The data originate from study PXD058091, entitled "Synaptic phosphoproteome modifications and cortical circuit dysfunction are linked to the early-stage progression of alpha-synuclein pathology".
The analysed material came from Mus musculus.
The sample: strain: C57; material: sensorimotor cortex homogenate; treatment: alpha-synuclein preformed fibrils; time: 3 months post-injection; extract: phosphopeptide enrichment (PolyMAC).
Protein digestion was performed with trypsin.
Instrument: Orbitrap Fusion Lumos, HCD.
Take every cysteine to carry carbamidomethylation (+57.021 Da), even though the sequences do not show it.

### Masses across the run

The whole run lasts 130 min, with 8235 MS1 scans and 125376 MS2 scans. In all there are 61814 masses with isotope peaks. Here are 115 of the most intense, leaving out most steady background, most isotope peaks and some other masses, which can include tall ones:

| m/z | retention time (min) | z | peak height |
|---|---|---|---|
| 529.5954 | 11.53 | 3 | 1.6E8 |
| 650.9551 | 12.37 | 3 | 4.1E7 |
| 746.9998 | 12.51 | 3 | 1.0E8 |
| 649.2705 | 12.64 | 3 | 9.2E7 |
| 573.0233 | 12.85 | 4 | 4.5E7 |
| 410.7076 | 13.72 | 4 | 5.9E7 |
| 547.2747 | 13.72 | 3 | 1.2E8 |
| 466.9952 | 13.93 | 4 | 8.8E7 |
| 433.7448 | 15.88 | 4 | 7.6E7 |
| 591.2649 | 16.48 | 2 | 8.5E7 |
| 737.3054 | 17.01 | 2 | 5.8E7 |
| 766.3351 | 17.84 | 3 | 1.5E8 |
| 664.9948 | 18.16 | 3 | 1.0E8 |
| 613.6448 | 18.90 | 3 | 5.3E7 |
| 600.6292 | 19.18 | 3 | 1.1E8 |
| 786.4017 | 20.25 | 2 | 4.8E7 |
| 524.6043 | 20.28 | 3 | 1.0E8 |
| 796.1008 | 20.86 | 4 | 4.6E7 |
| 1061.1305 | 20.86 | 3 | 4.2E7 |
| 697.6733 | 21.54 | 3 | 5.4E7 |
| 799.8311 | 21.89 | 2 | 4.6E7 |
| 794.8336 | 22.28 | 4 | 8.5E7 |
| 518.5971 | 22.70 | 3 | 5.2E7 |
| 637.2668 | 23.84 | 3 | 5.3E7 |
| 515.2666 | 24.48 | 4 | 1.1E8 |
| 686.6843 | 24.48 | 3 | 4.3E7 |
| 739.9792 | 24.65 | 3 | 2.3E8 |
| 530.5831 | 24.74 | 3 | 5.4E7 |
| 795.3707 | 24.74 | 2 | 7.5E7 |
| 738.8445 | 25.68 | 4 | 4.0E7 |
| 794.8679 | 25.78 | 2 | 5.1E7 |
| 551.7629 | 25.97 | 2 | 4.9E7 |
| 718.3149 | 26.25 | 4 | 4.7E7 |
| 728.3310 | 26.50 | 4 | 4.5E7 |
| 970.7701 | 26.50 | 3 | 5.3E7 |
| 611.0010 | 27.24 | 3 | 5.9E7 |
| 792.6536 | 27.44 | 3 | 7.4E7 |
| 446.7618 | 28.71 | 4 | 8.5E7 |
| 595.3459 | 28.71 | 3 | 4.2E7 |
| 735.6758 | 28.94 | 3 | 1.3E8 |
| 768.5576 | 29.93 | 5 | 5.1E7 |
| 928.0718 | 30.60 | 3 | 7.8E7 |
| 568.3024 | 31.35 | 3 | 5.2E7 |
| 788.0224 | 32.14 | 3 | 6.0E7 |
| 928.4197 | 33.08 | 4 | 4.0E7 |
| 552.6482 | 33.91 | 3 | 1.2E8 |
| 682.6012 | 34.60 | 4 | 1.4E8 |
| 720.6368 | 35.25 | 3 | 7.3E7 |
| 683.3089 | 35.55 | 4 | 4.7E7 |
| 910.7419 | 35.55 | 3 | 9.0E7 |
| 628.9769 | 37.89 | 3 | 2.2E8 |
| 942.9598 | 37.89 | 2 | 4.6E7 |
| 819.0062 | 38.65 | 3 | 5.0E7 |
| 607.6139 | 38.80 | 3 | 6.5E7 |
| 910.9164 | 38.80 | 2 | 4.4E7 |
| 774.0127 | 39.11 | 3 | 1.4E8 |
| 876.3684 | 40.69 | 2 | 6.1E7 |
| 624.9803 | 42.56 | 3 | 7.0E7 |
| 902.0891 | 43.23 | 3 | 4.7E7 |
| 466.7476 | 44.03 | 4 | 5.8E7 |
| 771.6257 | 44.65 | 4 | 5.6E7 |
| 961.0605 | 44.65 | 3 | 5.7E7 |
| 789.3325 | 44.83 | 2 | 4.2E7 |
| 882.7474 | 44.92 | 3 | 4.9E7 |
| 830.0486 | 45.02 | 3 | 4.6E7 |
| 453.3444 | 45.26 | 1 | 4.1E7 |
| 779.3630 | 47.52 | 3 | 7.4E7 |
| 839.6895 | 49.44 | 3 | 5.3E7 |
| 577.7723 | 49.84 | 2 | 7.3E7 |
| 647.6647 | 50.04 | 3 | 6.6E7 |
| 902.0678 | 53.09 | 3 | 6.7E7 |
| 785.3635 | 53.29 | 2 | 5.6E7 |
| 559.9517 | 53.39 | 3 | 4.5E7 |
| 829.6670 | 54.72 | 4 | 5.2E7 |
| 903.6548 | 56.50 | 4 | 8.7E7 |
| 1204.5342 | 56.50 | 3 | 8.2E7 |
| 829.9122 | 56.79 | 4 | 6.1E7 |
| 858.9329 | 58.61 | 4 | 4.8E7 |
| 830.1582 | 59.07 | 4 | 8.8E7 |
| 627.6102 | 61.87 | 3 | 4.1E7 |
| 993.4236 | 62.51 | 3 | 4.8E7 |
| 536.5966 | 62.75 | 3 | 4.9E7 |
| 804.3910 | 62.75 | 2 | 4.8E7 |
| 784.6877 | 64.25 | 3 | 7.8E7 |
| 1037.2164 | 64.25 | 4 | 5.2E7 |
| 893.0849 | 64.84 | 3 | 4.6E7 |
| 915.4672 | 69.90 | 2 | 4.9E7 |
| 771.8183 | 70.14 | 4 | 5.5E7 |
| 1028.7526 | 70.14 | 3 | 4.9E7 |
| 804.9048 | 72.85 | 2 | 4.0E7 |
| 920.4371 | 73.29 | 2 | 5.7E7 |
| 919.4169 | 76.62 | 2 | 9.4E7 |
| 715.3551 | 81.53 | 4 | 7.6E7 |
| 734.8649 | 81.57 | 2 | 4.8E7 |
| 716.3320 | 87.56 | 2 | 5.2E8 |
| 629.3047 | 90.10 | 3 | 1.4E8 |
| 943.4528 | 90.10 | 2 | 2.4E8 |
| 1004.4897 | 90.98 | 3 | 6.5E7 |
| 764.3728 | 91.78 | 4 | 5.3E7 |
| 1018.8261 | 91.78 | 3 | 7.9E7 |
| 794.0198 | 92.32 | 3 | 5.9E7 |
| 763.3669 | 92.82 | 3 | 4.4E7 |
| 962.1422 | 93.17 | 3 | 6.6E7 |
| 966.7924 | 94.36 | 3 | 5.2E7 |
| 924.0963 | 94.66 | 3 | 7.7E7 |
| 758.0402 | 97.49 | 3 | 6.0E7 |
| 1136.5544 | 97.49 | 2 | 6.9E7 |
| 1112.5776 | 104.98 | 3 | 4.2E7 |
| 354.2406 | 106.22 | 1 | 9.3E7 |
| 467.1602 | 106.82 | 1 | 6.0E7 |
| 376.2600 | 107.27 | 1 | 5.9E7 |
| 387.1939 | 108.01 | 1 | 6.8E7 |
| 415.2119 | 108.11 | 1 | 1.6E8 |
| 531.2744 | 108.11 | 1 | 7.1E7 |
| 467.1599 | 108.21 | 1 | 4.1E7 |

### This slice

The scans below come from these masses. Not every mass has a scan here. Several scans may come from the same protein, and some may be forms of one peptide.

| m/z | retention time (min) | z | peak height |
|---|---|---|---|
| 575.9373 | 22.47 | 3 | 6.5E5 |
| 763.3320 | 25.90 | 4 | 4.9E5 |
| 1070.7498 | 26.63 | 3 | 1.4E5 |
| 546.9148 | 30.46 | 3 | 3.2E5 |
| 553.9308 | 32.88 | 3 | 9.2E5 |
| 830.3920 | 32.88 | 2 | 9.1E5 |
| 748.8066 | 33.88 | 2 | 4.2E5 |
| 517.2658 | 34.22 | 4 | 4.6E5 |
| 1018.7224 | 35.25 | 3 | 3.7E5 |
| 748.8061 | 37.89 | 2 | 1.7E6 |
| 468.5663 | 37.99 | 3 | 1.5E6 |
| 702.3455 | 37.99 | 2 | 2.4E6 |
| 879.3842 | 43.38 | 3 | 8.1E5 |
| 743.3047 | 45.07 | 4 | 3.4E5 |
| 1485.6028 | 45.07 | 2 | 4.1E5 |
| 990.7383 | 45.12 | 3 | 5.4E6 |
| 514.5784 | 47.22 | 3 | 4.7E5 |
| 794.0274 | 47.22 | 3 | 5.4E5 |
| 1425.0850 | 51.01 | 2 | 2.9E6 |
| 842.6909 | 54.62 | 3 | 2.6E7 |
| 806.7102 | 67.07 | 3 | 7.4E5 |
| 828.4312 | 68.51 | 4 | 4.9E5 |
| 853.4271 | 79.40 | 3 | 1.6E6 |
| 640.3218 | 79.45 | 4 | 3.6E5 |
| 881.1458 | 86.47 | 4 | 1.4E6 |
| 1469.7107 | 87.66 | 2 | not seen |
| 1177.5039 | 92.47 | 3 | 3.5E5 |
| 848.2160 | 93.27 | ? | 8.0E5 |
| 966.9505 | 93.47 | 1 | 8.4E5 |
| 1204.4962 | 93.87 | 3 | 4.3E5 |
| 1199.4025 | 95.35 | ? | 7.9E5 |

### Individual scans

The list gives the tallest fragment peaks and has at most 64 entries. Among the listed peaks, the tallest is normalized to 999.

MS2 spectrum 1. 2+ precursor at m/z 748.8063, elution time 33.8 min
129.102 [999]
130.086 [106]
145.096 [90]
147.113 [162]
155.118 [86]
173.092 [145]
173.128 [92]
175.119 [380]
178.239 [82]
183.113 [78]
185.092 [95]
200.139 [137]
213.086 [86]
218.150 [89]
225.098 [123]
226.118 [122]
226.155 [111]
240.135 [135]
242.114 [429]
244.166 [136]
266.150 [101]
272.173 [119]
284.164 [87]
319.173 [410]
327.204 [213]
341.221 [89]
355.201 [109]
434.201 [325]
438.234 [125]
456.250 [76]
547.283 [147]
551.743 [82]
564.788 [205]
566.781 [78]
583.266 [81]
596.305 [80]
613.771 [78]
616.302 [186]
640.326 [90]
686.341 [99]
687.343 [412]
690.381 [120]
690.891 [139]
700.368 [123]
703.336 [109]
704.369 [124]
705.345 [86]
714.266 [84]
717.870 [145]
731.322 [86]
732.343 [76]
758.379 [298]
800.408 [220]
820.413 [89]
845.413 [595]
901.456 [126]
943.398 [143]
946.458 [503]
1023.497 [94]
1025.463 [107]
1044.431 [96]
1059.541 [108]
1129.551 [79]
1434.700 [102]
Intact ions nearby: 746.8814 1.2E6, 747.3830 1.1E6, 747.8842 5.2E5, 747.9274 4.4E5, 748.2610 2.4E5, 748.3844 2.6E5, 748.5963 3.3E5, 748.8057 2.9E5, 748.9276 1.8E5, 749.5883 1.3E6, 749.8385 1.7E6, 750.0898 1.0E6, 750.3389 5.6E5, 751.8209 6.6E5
Likeliest peptide: TAS(ph)LTSAAS(ph)IDGSR - 0.98
Protein: Protein NDRG2 (Ndrg2, Q9QYG0)
Ions assigned: 145.096 [a(2)], 173.092 [b(2)], 175.119 [y(1)], 242.114 [b(3)-H3PO4], 319.173 [y(3)], 355.201 [b(4)-H3PO4], 434.201 [y(4)], 456.250 [b(5)-H3PO4], 547.283 [y(5)], 613.771 [y(12)-H3PO4²⁺], 616.302 [y(6)-H3PO4], 687.343 [y(7)-H3PO4], 758.379 [y(8)-H3PO4], 845.413 [y(9)-H3PO4], 943.398 [y(9)], 946.458 [y(10)-H3PO4], 1044.431 [y(10)], 1059.541 [y(11)-H3PO4]

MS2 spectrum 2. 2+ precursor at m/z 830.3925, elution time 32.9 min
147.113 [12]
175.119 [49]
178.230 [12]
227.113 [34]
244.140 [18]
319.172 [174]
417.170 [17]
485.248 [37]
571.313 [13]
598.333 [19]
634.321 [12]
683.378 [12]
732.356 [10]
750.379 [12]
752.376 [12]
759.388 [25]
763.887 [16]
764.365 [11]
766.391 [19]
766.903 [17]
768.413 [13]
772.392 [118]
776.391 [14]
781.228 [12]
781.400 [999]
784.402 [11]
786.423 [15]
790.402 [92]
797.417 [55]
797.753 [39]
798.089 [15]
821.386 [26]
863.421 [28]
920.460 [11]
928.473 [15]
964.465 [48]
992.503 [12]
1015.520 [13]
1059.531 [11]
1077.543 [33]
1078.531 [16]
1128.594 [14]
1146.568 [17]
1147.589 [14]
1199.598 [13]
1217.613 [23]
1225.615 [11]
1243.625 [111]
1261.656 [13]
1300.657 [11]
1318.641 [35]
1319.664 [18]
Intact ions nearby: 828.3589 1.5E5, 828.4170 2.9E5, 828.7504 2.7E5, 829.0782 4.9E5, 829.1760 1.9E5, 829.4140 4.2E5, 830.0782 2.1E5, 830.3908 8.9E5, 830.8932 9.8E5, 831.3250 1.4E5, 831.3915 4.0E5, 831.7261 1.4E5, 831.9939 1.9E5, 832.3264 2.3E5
Likeliest peptide: SRTAS(ph)LTSAASIDGSR - 0.95
Protein: Protein NDRG2 (Ndrg2, Q9QYG0)
Ions assigned: 175.119 [y(1)], 227.113 [b(2)-NH3], 244.140 [b(2)], 319.172 [y(3)], 417.170 [y(4)-NH3], 485.248 [b(5)-H3PO4], 598.333 [b(6)-H3PO4], 634.321 [y(6)], 776.391 [y(8)], 781.400 [p-H3PO4²⁺], 821.386 [p-H2O²⁺], 863.421 [y(9)], 928.473 [b(10)-H3PO4], 964.465 [y(10)], 1015.520 [b(11)-H3PO4], 1059.531 [y(11)-H2O], 1077.543 [y(11)], 1128.594 [b(12)-H3PO4], 1146.568 [y(12)-H3PO4], 1217.613 [y(13)-H3PO4], 1243.625 [b(13)-H3PO4], 1300.657 [b(14)-H3PO4]

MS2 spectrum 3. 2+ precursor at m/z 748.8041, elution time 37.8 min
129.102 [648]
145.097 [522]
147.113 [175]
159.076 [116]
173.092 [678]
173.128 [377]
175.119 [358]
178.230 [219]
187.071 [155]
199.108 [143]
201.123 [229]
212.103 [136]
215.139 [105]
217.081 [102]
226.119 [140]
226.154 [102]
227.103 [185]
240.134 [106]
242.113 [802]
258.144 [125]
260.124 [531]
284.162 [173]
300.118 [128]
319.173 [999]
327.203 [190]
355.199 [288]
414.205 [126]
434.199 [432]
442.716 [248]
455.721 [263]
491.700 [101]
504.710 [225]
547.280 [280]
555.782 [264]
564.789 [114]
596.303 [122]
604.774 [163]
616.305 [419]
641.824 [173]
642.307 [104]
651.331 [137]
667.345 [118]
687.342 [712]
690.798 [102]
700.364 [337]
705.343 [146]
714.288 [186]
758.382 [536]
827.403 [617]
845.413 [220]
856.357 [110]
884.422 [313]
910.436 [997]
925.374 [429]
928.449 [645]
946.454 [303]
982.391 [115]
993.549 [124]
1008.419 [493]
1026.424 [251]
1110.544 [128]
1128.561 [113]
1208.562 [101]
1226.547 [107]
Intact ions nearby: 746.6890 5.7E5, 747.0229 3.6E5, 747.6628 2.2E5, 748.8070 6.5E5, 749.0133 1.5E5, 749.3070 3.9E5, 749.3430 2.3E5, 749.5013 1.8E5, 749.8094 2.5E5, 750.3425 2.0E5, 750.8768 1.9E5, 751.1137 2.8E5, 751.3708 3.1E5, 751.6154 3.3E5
The same precursor as scan 1, but 4 min later. A modification may sit on another residue here, which would move the fragments between the two sites. Shared peaks include scan 1's b(2), y(1), y(3), y(4) and y(5).
Likeliest peptide: TASLT(ph)SAAS(ph)IDGSR - 0.55 / TASLTS(ph)AAS(ph)IDGSR - 0.35 / TAS(ph)LTSAAS(ph)IDGSR - 0.05
Too few site-determining ions to place the modification firmly.
Protein: Protein NDRG2 (Ndrg2, Q9QYG0)
Ions assigned for the first candidate: 145.097 [a(2)], 159.076 [int(AS)], 173.092 [b(2)], 173.128 [int(SL-CO)], 175.119 [y(1)], 201.123 [int(SL)], 242.113 [b(3)-H2O], 260.124 [b(3)], 319.173 [y(3)], 355.199 [b(4)-H2O], 434.199 [y(4)], 547.280 [y(5)], 616.305 [y(6)-H3PO4], 687.342 [y(7)-H3PO4], 714.288 [y(6)], 758.382 [y(8)-H3PO4], 845.413 [y(9)-H3PO4], 856.357 [y(8)], 925.374 [y(9)-H2O], 1026.424 [y(10)-H3PO4], 1226.547 [y(12)-H3PO4]

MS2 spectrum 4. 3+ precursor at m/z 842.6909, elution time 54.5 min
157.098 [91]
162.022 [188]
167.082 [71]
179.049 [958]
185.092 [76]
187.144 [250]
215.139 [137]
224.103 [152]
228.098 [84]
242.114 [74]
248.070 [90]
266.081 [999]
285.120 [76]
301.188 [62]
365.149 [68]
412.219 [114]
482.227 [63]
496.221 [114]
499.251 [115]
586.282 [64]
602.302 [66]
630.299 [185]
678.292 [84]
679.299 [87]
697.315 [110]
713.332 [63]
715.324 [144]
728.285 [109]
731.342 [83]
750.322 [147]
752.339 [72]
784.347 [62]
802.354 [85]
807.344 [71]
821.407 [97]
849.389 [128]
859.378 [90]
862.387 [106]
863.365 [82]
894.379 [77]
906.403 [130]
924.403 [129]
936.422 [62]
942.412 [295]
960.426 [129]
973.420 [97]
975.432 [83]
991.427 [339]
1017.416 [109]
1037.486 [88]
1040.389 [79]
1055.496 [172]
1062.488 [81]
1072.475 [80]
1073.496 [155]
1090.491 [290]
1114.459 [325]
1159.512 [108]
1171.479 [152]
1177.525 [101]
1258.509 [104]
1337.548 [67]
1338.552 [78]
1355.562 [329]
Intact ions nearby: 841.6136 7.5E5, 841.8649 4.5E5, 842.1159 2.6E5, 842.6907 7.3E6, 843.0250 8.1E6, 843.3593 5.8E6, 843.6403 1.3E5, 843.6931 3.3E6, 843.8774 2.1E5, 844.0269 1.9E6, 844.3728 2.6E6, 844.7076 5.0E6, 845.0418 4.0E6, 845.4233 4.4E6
Likeliest peptide: TLS(ph)QSSESGTLPSGPPGHTMEVSC - 0.50 / TLSQS(ph)SESGTLPSGPPGHTMEVSC - 0.25 / TLSQSS(ph)ESGTLPSGPPGHTMEVSC - 0.15 / TLSQSSES(ph)GTLPSGPPGHTMEVSC - 0.05
Too few site-determining ions to place the modification firmly.
Protein: Protein NDRG2 (Ndrg2, Q9QYG0)
Ions assigned for the first candidate: 157.098 [int(PS-CO)], 167.082 [int(PS-H2O)], 179.049 [y(1)], 185.092 [int(PS)], 187.144 [a(2)], 215.139 [b(2)], 224.103 [int(PSG-H2O)], 242.114 [int(PSG)], 248.070 [y(2)-H2O], 266.081 [y(2)], 365.149 [y(3)], 412.219 [b(4)-H3PO4], 499.251 [b(5)-H3PO4], 586.282 [b(6)-H3PO4], 678.292 [y(13)²⁺], 715.324 [b(7)-H3PO4], 802.354 [b(8)-H3PO4], 859.378 [b(9)-H3PO4], 942.412 [b(19)-H2O²⁺], 960.426 [b(10)-H3PO4], 1017.416 [y(9)], 1040.389 [b(10)-H2O], 1073.496 [b(11)-H3PO4], 1114.459 [y(10)], 1171.479 [b(11)], 1258.509 [y(12)], 1337.548 [b(13)-H2O], 1338.552 [b(13)-NH3], 1355.562 [b(13)]

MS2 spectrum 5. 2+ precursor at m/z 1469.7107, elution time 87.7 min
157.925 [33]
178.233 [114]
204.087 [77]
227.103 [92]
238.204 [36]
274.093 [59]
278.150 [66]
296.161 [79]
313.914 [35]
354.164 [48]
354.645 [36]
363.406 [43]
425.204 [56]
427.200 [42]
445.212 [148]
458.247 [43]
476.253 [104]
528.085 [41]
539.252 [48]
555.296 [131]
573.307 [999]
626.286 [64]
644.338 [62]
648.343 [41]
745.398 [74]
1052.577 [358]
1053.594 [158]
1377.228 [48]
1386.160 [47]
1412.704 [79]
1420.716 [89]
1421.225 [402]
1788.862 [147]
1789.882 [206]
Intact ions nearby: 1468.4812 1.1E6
Likeliest peptide: (pyro)-QELANSSDVTLPDRPLS(ph)PPLTAPPTMK - 0.65 / (pyro)-QELANSS(ph)DVTLPDRPLSPPLTAPPTMK - 0.15 / (pyro)-QELANS(ph)SDVTLPDRPLSPPLTAPPTMK - 0.05
Too few site-determining ions to place the modification firmly.
Protein: Rap1 GTPase-activating protein 2 (Rap1gap2, Q5SVL6)
Ions assigned for the first candidate: 278.150 [y(2)], 296.161 [int(PPT)], 354.164 [b(3)], 425.204 [b(4)], 427.200 [int(PPTM)], 458.247 [y(4)-H2O], 476.253 [y(4)], 539.252 [b(5)], 555.296 [y(5)-H2O], 573.307 [y(5)], 626.286 [b(6)], 644.338 [y(6)], 745.398 [y(7)], 1052.577 [y(10)], 1412.704 [y(13)-NH3], 1420.716 [p-H3PO4²⁺], 1788.862 [b(17)-H3PO4]

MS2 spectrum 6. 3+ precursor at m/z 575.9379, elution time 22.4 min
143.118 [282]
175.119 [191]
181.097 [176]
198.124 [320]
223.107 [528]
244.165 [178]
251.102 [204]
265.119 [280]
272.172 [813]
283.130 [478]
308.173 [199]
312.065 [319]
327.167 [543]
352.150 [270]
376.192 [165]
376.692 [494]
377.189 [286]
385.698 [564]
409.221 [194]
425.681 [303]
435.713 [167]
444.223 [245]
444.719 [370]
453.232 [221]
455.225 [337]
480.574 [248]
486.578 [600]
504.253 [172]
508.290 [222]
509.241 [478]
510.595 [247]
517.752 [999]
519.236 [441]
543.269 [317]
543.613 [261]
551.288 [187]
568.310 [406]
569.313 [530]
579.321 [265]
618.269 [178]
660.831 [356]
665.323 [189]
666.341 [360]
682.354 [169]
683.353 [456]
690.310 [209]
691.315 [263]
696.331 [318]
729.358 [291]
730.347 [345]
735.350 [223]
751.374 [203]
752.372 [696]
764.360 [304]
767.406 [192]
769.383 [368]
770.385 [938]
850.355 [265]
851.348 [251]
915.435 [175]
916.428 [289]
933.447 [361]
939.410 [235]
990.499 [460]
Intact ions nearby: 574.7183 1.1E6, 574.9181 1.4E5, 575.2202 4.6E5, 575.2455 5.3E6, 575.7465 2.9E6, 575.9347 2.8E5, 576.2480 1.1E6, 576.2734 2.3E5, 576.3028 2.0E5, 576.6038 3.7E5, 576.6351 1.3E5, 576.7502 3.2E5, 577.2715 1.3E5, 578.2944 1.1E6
Likeliest peptide: VAHSDKPGS(ph)TSAVSFR - 0.80 / VAHSDKPGSTS(ph)AVSFR - 0.05 / VAHS(ph)DKPGSTSAVSFR - 0.05
Too few site-determining ions to place the modification firmly.
Protein: Vesicle-associated membrane protein-associated protein A (Vapa, Q9WV55)
Ions assigned for the first candidate: 143.118 [a(2)], 175.119 [y(1)], 308.173 [b(3)], 377.189 [b(4)-H2O], 409.221 [y(3)], 508.290 [y(4)], 519.236 [y(14)³⁺], 579.321 [y(5)], 660.831 [y(13)-H3PO4²⁺], 729.358 [y(14)-H3PO4²⁺], 767.406 [y(7)], 990.499 [y(10)-H3PO4]

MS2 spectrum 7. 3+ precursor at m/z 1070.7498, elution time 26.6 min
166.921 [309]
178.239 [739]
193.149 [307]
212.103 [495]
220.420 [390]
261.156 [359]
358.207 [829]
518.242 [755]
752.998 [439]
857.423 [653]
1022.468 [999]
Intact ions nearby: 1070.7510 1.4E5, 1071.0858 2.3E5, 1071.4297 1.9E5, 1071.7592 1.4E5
Likeliest peptide: not identified

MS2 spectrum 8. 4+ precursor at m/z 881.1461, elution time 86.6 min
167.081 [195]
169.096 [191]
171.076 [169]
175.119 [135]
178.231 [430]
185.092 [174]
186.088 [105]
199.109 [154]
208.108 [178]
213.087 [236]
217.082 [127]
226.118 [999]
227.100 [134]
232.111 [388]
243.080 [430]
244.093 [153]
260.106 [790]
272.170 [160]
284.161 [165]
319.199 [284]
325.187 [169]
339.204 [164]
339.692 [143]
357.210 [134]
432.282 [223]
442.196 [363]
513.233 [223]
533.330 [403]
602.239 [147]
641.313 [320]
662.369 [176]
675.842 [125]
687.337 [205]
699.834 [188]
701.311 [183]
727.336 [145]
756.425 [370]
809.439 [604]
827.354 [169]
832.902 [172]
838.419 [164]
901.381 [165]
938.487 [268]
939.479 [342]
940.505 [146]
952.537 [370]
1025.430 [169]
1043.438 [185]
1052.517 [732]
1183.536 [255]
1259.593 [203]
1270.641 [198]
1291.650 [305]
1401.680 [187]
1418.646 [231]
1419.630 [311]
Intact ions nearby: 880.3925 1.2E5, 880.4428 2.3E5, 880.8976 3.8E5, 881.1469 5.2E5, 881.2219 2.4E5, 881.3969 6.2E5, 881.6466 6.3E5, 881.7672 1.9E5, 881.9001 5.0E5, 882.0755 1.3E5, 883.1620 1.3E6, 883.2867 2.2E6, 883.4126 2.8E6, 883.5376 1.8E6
Likeliest peptide: VCPQTDAENATDNKLISESS(ph)PMNEFETLTAK selected as M+1 - 0.40 / VCPQTDAENATDNKLISES(ph)SPMNEFETLTAK selected as M+1 - 0.20 / VCPQTDAENATDNKLIS(ph)ESSPMNEFETLTAK selected as M+1 - 0.15 / VCPQTDAENAT(ph)DNKLISESSPMNEFETLTAK selected as M+1 - 0.10
Too few site-determining ions to place the modification firmly.
Protein: Kinesin-like protein KIF21A (Kif21a, Q9QXL2)
Ions assigned for the first candidate: 232.111 [a(2)], 260.106 [b(2)], 319.199 [y(3)], 432.282 [y(4)], 442.196 [int(PQTD)], 513.233 [int(PQTDA)], 533.330 [y(5)], 662.369 [y(6)], 809.439 [y(7)], 901.381 [b(8)], 938.487 [y(8)], 1052.517 [y(9)]

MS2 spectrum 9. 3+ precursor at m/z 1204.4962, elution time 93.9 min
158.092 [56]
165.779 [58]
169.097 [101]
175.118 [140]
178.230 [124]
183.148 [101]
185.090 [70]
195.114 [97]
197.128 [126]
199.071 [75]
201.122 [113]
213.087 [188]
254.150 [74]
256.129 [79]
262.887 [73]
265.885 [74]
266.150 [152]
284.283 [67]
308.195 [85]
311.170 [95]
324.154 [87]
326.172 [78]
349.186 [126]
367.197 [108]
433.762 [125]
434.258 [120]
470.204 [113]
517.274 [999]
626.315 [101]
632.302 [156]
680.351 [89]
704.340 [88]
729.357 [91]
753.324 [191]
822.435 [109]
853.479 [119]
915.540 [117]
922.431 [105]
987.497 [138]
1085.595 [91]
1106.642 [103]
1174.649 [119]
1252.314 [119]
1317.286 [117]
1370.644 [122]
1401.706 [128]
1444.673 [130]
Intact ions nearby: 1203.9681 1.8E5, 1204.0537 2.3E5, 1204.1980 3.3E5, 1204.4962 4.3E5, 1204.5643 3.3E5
Likeliest peptide: APSS(ph)DLDTDAEGDDFELLDQS(ph)ELNQLDPASSR selected as M+1 - 0.35 / APSSDLDT(ph)DAEGDDFELLDQS(ph)ELNQLDPASSR selected as M+1 - 0.10 / APS(ph)SDLDTDAEGDDFELLDQS(ph)ELNQLDPASSR selected as M+1 - 0.05
Too few site-determining ions to place the modification firmly.
Protein: Reticulophagy regulator 3 (Retreg3, Q9CQV4), if the peptide is right
Ions assigned for the first candidate: 158.092 [y(1)-NH3], 169.097 [b(2)], 175.118 [y(1)], 256.129 [b(3)], 326.172 [int(LDP)], 349.186 [y(3)], 517.274 [y(5)], 632.302 [y(6)], 987.497 [y(9)]

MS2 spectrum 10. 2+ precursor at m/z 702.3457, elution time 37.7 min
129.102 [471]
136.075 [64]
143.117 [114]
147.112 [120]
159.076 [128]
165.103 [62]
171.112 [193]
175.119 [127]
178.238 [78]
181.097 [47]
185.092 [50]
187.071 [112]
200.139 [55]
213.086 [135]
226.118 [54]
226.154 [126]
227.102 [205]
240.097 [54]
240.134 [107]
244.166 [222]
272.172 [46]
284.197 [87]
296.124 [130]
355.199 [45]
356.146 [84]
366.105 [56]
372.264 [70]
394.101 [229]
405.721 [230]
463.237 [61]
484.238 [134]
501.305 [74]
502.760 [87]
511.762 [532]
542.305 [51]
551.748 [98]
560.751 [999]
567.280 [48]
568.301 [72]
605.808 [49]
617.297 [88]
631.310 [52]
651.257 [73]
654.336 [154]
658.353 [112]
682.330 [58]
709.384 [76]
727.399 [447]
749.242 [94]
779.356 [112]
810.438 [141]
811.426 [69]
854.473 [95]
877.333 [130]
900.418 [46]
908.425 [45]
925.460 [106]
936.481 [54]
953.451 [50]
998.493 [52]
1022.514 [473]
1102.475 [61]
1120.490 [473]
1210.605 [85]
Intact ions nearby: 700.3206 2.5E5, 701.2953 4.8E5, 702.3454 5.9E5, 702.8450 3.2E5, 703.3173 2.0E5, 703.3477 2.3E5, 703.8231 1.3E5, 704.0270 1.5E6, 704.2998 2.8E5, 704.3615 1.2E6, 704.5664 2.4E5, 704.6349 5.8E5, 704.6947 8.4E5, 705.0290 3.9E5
Likeliest peptide: GLIPDT(ph)PEEKPK - 0.99
Protein: Serine racemase (Srr, Q9QZX7)
Ions assigned: 129.102 [y(1)-H2O], 143.117 [a(2)], 147.112 [y(1)], 171.112 [b(2)], 185.092 [int(PD-CO)], 213.086 [int(PD)], 226.154 [y(2)-H2O], 227.102 [int(PE)], 244.166 [y(2)], 284.197 [b(3)], 355.199 [y(6)-H2O²⁺], 356.146 [int(PEE)], 372.264 [y(3)], 394.101 [int(PDT(ph))], 405.721 [y(7)-H3PO4²⁺], 463.237 [y(8)-H3PO4²⁺], 484.238 [int(PEEK)], 501.305 [y(4)], 511.762 [y(9)-H3PO4²⁺], 551.748 [y(9)-H2O²⁺], 560.751 [y(9)²⁺], 568.301 [y(10)-H3PO4²⁺], 617.297 [y(10)²⁺], 709.384 [y(6)-H2O], 727.399 [y(6)], 749.242 [int(PDT(ph)PEE)], 810.438 [y(7)-H3PO4], 908.425 [y(7)], 925.460 [y(8)-H3PO4], 1022.514 [y(9)-H3PO4], 1102.475 [y(9)-H2O], 1120.490 [y(9)]

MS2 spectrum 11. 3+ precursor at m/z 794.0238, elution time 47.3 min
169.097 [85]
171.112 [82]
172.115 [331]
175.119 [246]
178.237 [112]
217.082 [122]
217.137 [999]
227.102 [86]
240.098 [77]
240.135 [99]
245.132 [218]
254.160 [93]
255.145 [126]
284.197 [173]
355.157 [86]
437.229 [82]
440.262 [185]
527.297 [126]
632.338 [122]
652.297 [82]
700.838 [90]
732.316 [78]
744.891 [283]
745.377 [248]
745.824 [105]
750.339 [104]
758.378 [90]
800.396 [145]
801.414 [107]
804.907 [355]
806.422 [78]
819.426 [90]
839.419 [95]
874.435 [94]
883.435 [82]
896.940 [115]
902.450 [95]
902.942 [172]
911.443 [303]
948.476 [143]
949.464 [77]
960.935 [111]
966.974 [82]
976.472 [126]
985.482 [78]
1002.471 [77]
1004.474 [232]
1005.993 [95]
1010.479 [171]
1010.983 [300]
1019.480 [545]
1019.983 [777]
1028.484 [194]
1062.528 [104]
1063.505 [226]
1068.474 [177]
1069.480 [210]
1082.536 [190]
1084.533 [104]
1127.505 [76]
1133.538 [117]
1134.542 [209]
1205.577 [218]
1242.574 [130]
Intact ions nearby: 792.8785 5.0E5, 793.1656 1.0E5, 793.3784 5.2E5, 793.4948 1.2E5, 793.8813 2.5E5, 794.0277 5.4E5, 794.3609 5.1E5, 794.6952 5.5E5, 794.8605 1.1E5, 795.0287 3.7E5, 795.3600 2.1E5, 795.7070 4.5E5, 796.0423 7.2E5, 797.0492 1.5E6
Likeliest peptide: MISEGSS(ph)PIRCPGQCLSPAPR - 0.98
Protein: C-Jun-amino-terminal kinase-interacting protein 2 (Mapk8ip2, Q9ERE9)
Ions assigned: 175.119 [y(1)], 217.137 [a(2)], 245.132 [b(2)], 254.160 [y(2)-H2O], 255.145 [y(2)-NH3], 440.262 [y(4)], 527.297 [y(5)], 750.339 [y(20)³⁺], 804.907 [y(14)²⁺], 839.419 [y(15)-H3PO4²⁺], 911.443 [y(8)-NH3], 985.482 [y(9)], 1019.480 [y(19)-H3PO4²⁺], 1019.983 [y(19)-H3PO4²⁺ 13C], 1068.474 [y(19)²⁺], 1082.536 [y(10)], 1242.574 [y(11)]

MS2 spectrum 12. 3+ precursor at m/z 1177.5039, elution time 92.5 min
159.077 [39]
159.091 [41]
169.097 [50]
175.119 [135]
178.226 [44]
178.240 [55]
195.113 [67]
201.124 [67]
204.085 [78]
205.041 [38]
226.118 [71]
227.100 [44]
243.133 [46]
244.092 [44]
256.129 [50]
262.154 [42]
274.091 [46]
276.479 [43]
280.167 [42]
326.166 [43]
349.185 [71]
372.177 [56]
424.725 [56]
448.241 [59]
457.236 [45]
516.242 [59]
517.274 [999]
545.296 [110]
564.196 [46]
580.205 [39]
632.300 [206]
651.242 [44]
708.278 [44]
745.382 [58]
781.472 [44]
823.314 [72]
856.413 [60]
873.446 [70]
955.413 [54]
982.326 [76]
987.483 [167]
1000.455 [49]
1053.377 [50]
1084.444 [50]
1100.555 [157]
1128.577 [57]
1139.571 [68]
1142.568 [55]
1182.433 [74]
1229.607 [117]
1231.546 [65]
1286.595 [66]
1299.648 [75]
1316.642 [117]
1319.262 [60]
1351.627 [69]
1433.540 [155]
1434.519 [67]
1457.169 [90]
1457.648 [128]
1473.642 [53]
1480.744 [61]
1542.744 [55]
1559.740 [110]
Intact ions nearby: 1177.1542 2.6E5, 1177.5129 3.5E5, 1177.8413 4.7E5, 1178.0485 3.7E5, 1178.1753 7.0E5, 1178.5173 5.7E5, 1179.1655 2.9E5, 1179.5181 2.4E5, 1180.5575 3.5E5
Likeliest peptide: APSS(ph)DLDTDAEGDDFELLDQSELNQLDPASSR - 0.80 / APS(ph)SDLDTDAEGDDFELLDQSELNQLDPASSR - 0.10 / APSSDLDT(ph)DAEGDDFELLDQSELNQLDPASSR - 0.05
Too few site-determining ions to place the modification firmly.
Protein: Reticulophagy regulator 3 (Retreg3, Q9CQV4)
Ions assigned for the first candidate: 159.077 [int(AS)], 169.097 [b(2)], 175.119 [y(1)], 243.133 [int(EL)], 244.092 [int(DQ)], 256.129 [b(3)], 262.154 [y(2)], 349.185 [y(3)], 517.274 [y(5)], 580.205 [int(PSS(ph)DL)], 632.300 [y(6)], 651.242 [b(6)], 745.382 [y(7)], 856.413 [y(8)-NH3], 873.446 [y(8)], 955.413 [b(10)-H3PO4], 982.326 [b(9)], 987.483 [y(9)], 1053.377 [b(10)], 1084.444 [b(11)-H3PO4], 1100.555 [y(10)], 1182.433 [b(11)], 1229.607 [y(11)], 1316.642 [y(12)], 1559.740 [y(14)]

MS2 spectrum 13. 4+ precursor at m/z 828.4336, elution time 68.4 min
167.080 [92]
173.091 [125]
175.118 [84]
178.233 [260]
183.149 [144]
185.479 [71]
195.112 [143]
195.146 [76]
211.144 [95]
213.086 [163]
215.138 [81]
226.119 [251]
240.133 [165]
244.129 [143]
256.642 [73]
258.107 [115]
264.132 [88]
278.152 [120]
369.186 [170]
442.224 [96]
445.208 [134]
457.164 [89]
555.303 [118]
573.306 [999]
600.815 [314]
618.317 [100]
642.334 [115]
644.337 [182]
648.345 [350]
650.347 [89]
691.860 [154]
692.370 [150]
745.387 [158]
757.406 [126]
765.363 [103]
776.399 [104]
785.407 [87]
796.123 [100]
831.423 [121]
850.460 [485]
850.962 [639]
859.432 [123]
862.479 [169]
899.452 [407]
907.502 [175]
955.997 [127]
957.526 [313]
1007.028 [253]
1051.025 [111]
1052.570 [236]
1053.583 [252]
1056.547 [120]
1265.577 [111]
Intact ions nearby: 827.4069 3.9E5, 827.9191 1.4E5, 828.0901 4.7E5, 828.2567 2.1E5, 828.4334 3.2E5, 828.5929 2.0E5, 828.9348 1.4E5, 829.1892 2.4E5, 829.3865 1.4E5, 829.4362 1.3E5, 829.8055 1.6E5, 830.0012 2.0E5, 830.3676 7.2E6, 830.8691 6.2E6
Likeliest peptide: VKKQELANSSDVTLPDRPLS(ph)PPLTAPPTMK - 0.90
Protein: Rap1 GTPase-activating protein 2 (Rap1gap2, Q5SVL6)
Ions assigned: 173.091 [int(TA)], 195.112 [int(PP)], 211.144 [b(2)-NH3], 213.086 [int(PD)], 215.138 [int(TL)], 258.107 [int(QE)], 278.152 [y(2)], 369.186 [int(PDR)], 555.303 [y(5)-H2O], 573.306 [y(5)], 600.815 [b(11)²⁺], 644.337 [y(6)], 650.347 [b(12)²⁺], 691.860 [b(13)-H2O²⁺], 692.370 [b(13)-NH3²⁺], 745.387 [y(7)], 757.406 [b(14)²⁺], 850.460 [y(16)-H3PO4²⁺], 850.962 [y(16)-H3PO4²⁺ 13C], 899.452 [y(16)²⁺], 955.997 [y(17)²⁺], 957.526 [y(18)-H3PO4²⁺], 1052.570 [y(10)]

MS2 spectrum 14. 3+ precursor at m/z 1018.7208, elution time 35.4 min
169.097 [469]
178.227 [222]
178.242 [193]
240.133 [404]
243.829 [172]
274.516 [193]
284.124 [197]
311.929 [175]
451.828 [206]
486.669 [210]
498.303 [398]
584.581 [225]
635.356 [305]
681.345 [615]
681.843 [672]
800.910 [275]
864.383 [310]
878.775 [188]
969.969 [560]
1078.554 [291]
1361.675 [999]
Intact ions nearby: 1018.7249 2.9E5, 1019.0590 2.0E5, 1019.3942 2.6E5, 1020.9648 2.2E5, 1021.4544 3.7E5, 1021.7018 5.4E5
Likeliest peptide: T(ph)QSDDS(ph)GDDDEEPAAPADNSELHHTLK - 0.25 / T(ph)QS(ph)DDSGDDDEEPAAPADNSELHHTLK - 0.25 / TQS(ph)DDS(ph)GDDDEEPAAPADNSELHHTLK - 0.10
Too few site-determining ions to place the modification firmly.
Protein: Oxysterol-binding protein 2 (Osbp2, Q5QNQ6), if the peptide is right
Ions assigned for the first candidate: 240.133 [int(PAA)], 284.124 [int(PAD)], 498.303 [y(4)], 635.356 [y(5)], 681.345 [y(12)²⁺], 681.843 [y(12)²⁺ 13C], 800.910 [y(15)²⁺], 1078.554 [y(9)], 1361.675 [y(12)]

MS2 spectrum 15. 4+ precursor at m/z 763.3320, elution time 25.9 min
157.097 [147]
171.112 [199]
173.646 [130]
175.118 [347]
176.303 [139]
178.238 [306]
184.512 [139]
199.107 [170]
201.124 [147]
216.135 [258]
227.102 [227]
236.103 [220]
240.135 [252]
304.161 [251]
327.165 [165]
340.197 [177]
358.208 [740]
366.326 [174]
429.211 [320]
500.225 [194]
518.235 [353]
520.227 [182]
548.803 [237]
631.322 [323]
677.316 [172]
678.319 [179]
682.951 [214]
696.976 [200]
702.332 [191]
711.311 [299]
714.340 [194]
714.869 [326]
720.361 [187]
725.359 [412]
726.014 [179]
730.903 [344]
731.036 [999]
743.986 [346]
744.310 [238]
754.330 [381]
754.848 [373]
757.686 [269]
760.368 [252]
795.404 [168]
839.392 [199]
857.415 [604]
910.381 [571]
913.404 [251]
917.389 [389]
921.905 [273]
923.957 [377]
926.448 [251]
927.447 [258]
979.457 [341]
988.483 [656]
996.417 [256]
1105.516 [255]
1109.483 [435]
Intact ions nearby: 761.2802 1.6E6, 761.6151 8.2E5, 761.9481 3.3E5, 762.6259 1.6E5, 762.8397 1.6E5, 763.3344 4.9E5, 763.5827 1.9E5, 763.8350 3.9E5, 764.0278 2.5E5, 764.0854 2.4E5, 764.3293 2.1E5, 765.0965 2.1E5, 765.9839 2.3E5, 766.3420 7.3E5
Likeliest peptide: TPDGGHSSQEIKSETSSNPSS(ph)PEICPNK - 0.70 / TPDGGHSSQEIKSETSSNPS(ph)SPEICPNK - 0.10
Too few site-determining ions to place the modification firmly.
Protein: Rap1 GTPase-activating protein 2 (Rap1gap2, Q5SVL6), if the peptide is right
Ions assigned for the first candidate: 171.112 [a(2)], 199.107 [b(2)], 340.197 [y(3)-H2O], 358.208 [y(3)], 429.211 [y(7)²⁺], 500.225 [y(4)-H2O], 518.235 [y(4)], 631.322 [y(5)], 711.311 [int(PEICPN)], 760.368 [y(6)], 857.415 [y(7)], 921.905 [b(18)²⁺], 1109.483 [b(11)]

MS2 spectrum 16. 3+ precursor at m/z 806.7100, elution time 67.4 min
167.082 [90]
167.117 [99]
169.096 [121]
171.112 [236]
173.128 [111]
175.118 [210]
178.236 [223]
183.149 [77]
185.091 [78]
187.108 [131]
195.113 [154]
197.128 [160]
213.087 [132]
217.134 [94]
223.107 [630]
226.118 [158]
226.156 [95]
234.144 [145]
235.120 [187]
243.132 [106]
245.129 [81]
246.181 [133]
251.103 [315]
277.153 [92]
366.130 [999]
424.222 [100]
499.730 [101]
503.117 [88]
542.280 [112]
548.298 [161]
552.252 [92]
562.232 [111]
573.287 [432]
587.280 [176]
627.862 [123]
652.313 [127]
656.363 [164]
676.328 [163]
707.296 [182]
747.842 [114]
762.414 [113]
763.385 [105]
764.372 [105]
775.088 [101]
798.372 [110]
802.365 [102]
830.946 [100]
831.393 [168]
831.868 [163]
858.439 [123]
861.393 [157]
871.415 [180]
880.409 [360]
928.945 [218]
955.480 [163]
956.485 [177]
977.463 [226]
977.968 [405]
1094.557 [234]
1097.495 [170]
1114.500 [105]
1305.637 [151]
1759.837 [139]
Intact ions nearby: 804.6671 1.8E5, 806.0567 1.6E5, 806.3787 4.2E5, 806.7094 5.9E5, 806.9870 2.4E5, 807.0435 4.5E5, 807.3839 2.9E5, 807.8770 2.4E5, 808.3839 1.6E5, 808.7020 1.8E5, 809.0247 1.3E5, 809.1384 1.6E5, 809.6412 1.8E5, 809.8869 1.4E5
Likeliest peptide: unidentified

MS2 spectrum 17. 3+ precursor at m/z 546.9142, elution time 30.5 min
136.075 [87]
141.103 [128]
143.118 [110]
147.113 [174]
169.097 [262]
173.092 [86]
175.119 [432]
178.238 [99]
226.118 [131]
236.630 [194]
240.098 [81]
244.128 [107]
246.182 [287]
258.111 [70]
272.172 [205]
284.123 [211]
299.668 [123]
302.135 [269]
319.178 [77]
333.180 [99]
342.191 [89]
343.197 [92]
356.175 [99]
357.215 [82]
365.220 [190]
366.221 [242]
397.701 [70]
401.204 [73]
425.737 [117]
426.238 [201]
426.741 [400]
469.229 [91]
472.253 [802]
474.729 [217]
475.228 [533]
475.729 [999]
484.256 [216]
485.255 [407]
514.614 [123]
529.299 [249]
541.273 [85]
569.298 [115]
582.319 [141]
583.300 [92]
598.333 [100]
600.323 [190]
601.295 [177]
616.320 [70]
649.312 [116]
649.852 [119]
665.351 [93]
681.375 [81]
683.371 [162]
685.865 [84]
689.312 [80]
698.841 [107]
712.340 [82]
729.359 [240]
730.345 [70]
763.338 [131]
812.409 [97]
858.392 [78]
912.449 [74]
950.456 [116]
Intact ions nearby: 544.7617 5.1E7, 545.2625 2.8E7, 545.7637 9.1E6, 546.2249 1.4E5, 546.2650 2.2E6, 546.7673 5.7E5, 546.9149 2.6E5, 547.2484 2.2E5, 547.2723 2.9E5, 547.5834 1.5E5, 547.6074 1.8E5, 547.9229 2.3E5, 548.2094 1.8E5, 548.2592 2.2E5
Likeliest peptide: WRGSLT(ph)EQEPAER - 0.65 / WRGS(ph)LTEQEPAER - 0.35
Too few site-determining ions to place the modification firmly.
Protein: Protein phosphatase 1 regulatory subunit 12B (Ppp1r12b, Q8BG95)
Ions assigned for the first candidate: 175.119 [y(1)], 236.630 [y(4)²⁺], 244.128 [b(4)²⁺], 342.191 [b(6)-H3PO4²⁺], 356.175 [y(6)-H2O²⁺], 469.229 [b(4)-H2O], 472.253 [y(4)], 582.319 [b(5)-H2O], 583.300 [b(5)-NH3], 600.323 [b(5)], 601.295 [y(5)], 683.371 [b(6)-H3PO4], 712.340 [y(6)-NH3], 729.359 [y(6)], 763.338 [b(6)-H2O], 812.409 [b(7)-H3PO4], 858.392 [y(7)]

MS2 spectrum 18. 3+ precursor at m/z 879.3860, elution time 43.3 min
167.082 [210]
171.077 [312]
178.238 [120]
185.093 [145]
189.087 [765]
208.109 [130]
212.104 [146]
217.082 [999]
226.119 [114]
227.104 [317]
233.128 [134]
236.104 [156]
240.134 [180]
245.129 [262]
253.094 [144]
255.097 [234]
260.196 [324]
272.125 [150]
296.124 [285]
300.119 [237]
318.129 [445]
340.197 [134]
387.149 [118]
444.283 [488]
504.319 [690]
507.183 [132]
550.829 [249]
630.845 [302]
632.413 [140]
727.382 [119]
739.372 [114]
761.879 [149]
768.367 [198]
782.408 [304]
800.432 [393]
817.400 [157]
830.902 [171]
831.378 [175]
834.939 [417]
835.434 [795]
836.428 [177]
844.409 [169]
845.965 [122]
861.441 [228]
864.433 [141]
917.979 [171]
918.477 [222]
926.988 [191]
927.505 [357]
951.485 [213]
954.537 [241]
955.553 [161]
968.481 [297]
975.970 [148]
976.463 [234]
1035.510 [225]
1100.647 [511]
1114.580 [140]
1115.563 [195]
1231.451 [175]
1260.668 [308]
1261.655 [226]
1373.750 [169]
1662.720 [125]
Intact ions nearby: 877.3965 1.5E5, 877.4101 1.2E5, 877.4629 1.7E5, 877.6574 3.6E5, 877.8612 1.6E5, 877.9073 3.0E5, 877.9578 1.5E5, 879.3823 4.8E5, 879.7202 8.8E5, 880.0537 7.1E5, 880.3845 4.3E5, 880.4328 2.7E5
Likeliest peptide: SETSS(ph)NPSS(ph)PEICPNKEKPFIK - 0.55 / SETS(ph)SNPSS(ph)PEICPNKEKPFIK - 0.35 / SET(ph)SSNPSS(ph)PEICPNKEKPFIK - 0.05
Too few site-determining ions to place the modification firmly.
Protein: Rap1 GTPase-activating protein 2 (Rap1gap2, Q5SVL6)
Ions assigned for the first candidate: 189.087 [a(2)], 217.082 [b(2)], 260.196 [y(2)], 300.119 [b(3)-H2O], 318.129 [b(3)], 340.197 [int(PNK)], 387.149 [b(4)-H2O], 504.319 [y(4)], 507.183 [int(S(ph)PEI)], 550.829 [y(9)²⁺], 630.845 [y(10)²⁺], 632.413 [y(5)], 800.432 [y(13)²⁺], 834.939 [y(14)-H3PO4²⁺], 835.434 [y(14)-H3PO4²⁺ 13C], 926.988 [y(16)-H3PO4²⁺], 975.970 [y(16)²⁺], 976.463 [y(16)²⁺ 13C], 1100.647 [y(9)], 1260.668 [y(10)], 1373.750 [y(11)]

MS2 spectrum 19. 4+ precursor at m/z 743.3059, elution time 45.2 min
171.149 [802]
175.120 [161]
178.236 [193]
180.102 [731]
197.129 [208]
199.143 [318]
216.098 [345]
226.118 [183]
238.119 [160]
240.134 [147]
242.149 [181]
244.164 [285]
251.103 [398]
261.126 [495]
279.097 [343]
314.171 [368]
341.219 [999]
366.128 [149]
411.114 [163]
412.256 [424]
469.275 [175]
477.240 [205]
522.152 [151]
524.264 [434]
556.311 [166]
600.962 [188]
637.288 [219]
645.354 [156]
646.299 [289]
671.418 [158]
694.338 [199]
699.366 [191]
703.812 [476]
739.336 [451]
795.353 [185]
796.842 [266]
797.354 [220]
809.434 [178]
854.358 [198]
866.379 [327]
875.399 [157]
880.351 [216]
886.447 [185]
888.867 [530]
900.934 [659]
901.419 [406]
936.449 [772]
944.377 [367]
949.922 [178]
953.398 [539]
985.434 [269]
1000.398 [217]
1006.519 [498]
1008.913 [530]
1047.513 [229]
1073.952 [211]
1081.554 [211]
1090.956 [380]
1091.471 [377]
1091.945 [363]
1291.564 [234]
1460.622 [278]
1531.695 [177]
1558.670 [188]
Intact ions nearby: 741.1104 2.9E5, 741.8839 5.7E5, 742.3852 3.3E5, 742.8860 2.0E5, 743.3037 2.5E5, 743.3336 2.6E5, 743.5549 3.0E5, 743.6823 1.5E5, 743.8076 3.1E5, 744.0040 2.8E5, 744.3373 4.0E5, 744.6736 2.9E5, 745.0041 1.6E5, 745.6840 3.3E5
Likeliest peptide: VVDYSQFQES(ph)DDADEDYGRDSGPPAK - 0.99
Protein: Nuclear ubiquitous casein and cyclin-dependent kinase substrate 1 (Nucks1, Q80XU3)
Ions assigned: 171.149 [a(2)], 199.143 [b(2)], 314.171 [b(3)], 366.128 [int(DYS)], 412.256 [y(4)], 469.275 [y(5)], 477.240 [b(4)], 524.264 [y(10)²⁺], 556.311 [y(6)], 637.288 [y(12)-H2O²⁺], 646.299 [y(12)²⁺], 703.812 [y(13)²⁺], 739.336 [y(14)²⁺], 796.842 [y(15)²⁺], 809.434 [y(8)-H2O], 854.358 [y(16)²⁺], 888.867 [y(17)-H3PO4²⁺], 953.398 [y(18)-H3PO4²⁺], 1047.513 [y(10)], 1090.956 [y(20)-H3PO4²⁺], 1460.622 [y(14)-NH3]

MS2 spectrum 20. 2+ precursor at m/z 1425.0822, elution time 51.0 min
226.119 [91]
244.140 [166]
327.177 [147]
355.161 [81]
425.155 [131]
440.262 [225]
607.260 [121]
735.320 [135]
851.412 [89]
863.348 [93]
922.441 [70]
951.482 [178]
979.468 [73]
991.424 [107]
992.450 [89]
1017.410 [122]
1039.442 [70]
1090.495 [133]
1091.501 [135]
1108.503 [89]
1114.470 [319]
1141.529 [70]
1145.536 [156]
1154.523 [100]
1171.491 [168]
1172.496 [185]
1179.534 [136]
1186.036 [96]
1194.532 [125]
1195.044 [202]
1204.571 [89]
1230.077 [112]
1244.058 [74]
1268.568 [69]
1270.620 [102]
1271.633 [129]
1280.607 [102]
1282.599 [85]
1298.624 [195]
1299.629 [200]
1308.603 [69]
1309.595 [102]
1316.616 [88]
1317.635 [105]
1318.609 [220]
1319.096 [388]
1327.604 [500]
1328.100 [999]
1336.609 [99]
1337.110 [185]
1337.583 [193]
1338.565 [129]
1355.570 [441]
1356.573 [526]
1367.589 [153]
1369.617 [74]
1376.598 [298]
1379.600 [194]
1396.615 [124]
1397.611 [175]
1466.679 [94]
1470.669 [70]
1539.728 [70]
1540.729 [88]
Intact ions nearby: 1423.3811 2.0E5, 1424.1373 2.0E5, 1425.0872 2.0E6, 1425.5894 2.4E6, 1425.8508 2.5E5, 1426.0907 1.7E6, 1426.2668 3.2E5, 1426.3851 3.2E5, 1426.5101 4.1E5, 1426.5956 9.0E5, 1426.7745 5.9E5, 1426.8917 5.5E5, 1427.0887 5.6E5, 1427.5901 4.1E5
Likeliest peptide: S(ph)RTLS(ph)QSSESGTLPSGPPGHTMEVSC - 0.75
Protein: Protein NDRG2 (Ndrg2, Q9QYG0), if the peptide is right
Ions assigned: 327.177 [b(3)-H3PO4], 425.155 [b(3)], 440.262 [b(4)-H3PO4], 607.260 [b(5)-H3PO4], 735.320 [b(6)-H3PO4], 863.348 [y(7)], 1017.410 [y(9)], 1114.470 [y(10)], 1171.491 [y(11)], 1172.496 [y(11) 13C], 1337.583 [y(13)-H2O], 1355.570 [y(13)], 1356.573 [y(13) 13C], 1396.615 [b(13)-H3PO4], 1397.611 [b(13)-H3PO4 13C]

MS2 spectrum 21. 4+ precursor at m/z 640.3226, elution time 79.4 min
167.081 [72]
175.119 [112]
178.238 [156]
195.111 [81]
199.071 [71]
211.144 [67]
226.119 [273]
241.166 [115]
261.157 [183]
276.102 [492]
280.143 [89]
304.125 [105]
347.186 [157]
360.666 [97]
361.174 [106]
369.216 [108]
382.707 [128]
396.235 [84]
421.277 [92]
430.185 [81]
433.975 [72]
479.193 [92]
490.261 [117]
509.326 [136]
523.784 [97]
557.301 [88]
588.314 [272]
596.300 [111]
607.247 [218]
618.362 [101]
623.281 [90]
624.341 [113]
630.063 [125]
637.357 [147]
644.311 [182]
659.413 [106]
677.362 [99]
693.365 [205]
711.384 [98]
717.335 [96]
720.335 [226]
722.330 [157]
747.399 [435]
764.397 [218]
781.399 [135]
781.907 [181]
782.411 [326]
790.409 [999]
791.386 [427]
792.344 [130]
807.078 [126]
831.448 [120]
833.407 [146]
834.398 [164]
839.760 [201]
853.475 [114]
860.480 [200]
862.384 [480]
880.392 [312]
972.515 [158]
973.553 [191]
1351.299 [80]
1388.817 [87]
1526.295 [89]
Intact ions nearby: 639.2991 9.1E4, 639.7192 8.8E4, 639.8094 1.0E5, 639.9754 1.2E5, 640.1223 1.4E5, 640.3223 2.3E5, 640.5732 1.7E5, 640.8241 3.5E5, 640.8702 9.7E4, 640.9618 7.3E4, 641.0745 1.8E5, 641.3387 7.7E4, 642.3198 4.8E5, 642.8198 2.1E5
Likeliest peptide: RGLS(ph)LDSAVPEDHQLLGSLTQNK - 0.99
Protein: Tryptophan 5-hydroxylase 2 (Tph2, Q8CGV2)
Ions assigned: 195.111 [y(3)²⁺], 261.157 [y(2)], 396.235 [b(4)-H3PO4], 490.261 [y(4)], 509.326 [b(5)-H3PO4], 607.247 [int(PEDHQ)], 624.341 [b(6)-H3PO4], 677.362 [y(12)²⁺], 711.384 [b(7)-H3PO4], 720.335 [int(PEDHQL)], 722.330 [b(6)], 747.399 [y(7)], 781.399 [y(14)-H2O²⁺], 781.907 [y(14)-NH3²⁺], 782.411 [b(8)-H3PO4], 790.409 [y(14)²⁺], 792.344 [b(7)-NH3], 860.480 [y(8)], 862.384 [b(8)-H2O], 880.392 [b(8)], 973.553 [y(9)]

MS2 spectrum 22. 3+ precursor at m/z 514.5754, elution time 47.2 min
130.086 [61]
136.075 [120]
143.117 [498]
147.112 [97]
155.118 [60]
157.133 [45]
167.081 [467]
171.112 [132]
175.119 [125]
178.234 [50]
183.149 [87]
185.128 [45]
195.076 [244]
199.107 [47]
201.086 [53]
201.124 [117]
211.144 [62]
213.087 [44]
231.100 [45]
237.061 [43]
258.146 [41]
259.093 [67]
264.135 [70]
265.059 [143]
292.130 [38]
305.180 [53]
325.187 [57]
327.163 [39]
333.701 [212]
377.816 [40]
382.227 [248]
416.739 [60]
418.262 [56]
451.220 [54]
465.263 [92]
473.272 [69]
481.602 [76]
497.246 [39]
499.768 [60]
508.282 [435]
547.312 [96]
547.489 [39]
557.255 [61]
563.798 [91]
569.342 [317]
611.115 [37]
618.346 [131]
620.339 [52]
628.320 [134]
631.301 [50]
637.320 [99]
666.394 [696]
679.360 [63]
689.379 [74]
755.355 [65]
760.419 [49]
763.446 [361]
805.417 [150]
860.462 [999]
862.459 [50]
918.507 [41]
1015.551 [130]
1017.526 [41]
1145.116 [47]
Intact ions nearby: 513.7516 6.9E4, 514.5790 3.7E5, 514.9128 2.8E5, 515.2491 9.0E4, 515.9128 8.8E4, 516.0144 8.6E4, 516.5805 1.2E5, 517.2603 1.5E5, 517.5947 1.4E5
Likeliest peptide: (ac)-SEKS(ph)VEAAAELSAK - 0.90
Protein: Ptms protein (Ptms, Q66JR8)
Ions assigned: 130.086 [y(1)-NH3], 147.112 [y(1)], 201.124 [y(2)-NH3], 231.100 [a(2)], 259.093 [b(2)], 305.180 [y(3)], 418.262 [y(4)], 547.312 [y(5)], 618.346 [y(6)], 689.379 [y(7)], 755.355 [b(7)-H3PO4], 760.419 [y(8)]

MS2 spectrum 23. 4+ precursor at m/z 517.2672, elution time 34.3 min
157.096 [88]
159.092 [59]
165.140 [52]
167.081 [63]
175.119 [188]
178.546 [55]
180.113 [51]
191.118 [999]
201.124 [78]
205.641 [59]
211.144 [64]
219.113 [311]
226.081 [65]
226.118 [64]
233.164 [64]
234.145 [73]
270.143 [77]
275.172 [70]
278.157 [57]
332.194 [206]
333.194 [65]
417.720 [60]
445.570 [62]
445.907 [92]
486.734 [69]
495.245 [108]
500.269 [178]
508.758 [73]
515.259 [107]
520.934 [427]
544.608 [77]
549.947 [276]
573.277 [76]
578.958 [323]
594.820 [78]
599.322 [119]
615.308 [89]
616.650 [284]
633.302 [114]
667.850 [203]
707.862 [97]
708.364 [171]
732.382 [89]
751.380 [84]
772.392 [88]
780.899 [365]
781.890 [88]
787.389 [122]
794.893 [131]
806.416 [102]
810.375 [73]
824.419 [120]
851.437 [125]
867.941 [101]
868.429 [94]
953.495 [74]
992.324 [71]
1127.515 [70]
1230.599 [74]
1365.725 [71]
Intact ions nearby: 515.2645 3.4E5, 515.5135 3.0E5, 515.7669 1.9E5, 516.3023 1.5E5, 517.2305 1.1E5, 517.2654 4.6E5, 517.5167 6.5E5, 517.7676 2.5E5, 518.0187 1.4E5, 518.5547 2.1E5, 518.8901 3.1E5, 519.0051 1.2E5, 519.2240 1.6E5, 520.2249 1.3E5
Likeliest peptide: AFLSSPEHVNRPINGN(deam)GKQ - 0.50 / AFLSSPEHVNRPIN(deam)GNGKQ - 0.45 / AFLSSPEHVN(deam)RPINGNGKQ - 0.05
Too few site-determining ions to place the modification firmly.
Protein: Glutathione S-transferase P 1 (Gstp1, P19157) (or a close relative)
Ions assigned for the first candidate: 191.118 [a(2)], 201.124 [int(LS)], 211.144 [int(PI)], 219.113 [b(2)], 275.172 [y(2)], 332.194 [b(3)], 445.570 [y(12)³⁺], 445.907 [b(12)³⁺], 520.934 [y(14)³⁺], 549.947 [y(15)³⁺], 578.958 [b(16)³⁺], 599.322 [y(11)²⁺], 616.650 [y(17)³⁺], 667.850 [y(12)²⁺], 732.382 [y(13)²⁺], 772.392 [y(14)-NH3²⁺], 780.899 [y(14)²⁺], 824.419 [y(15)²⁺], 867.941 [b(16)²⁺]

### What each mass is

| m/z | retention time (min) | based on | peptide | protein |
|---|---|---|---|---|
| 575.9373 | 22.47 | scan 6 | VAHSDKPGS(ph)TSAVSFR (site uncertain) | Vapa |
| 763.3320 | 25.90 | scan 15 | TPDGGHSSQEIKSETSSNPSS(ph)PEICPNK (uncertain) | Rap1gap2, if the peptide is right |
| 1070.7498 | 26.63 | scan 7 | unknown | - |
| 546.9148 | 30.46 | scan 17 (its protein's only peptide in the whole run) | WRGSLT(ph)EQEPAER (site uncertain) | Ppp1r12b (rests on one peptide) |
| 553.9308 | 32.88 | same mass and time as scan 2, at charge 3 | SRTAS(ph)LTSAASIDGSR | Ndrg2 |
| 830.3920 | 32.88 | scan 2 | SRTAS(ph)LTSAASIDGSR | Ndrg2 |
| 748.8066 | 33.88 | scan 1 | TAS(ph)LTSAAS(ph)IDGSR | Ndrg2 |
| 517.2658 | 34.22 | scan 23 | AFLSSPEHVNRPINGN(deam)GKQ (site uncertain) | Gstp1 (or a close relative) |
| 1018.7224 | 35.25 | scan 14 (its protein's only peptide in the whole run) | T(ph)QSDDS(ph)GDDDEEPAAPADNSELHHTLK (only a guess) | Osbp2, if the peptide is right (rests on one peptide) |
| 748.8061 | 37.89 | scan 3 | TASLT(ph)SAAS(ph)IDGSR (site uncertain) | Ndrg2 |
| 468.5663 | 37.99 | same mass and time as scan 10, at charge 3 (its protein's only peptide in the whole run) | GLIPDT(ph)PEEKPK | Srr (rests on one peptide) |
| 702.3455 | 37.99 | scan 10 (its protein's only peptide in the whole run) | GLIPDT(ph)PEEKPK | Srr (rests on one peptide) |
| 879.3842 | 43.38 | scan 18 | SETSS(ph)NPSS(ph)PEICPNKEKPFIK (site uncertain) | Rap1gap2 |
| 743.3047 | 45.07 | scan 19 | VVDYSQFQES(ph)DDADEDYGRDSGPPAK | Nucks1 |
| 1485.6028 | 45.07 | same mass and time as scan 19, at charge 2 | VVDYSQFQES(ph)DDADEDYGRDSGPPAK | Nucks1 |
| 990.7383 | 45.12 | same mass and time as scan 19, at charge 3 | VVDYSQFQES(ph)DDADEDYGRDSGPPAK | Nucks1 |
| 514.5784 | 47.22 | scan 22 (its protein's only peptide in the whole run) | (ac)-SEKS(ph)VEAAAELSAK | Ptms (rests on one peptide) |
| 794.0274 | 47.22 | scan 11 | MISEGSS(ph)PIRCPGQCLSPAPR | Mapk8ip2 |
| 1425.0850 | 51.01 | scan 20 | S(ph)RTLS(ph)QSSESGTLPSGPPGHTMEVSC (uncertain) | Ndrg2, if the peptide is right |
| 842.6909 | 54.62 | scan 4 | TLS(ph)QSSESGTLPSGPPGHTMEVSC (site uncertain) | Ndrg2 |
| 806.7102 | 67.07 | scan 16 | unknown | - |
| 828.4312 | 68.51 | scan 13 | VKKQELANSSDVTLPDRPLS(ph)PPLTAPPTMK | Rap1gap2 |
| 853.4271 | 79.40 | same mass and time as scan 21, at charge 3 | RGLS(ph)LDSAVPEDHQLLGSLTQNK | Tph2 |
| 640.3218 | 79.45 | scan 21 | RGLS(ph)LDSAVPEDHQLLGSLTQNK | Tph2 |
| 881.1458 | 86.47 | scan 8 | VCPQTDAENATDNKLISESS(ph)PMNEFETLTAK selected as M+1 (site uncertain) | Kif21a |
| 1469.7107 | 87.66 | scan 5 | (pyro)-QELANSSDVTLPDRPLS(ph)PPLTAPPTMK (site uncertain) | Rap1gap2 |
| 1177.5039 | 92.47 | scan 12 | APSS(ph)DLDTDAEGDDFELLDQSELNQLDPASSR (site uncertain) | Retreg3 |
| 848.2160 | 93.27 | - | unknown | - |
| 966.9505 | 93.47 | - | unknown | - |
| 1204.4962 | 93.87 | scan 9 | APSS(ph)DLDTDAEGDDFELLDQS(ph)ELNQLDPASSR selected as M+1 (only a guess) | Retreg3, if the peptide is right |
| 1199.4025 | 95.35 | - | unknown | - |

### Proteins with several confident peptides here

- Scans 1, 2, 3 and 4: 3 peptides of Protein NDRG2 (Ndrg2, Q9QYG0). These scans cover residues 328-343 and 348-371 of its 371 residues. Scan 20 may belong here too.
- Scans 5, 13 and 18: 3 peptides of Rap1 GTPase-activating protein 2 (Rap1gap2, Q5SVL6). These scans cover residues 7-36 and 586-607 of its 712 residues. Scan 15 may belong here too.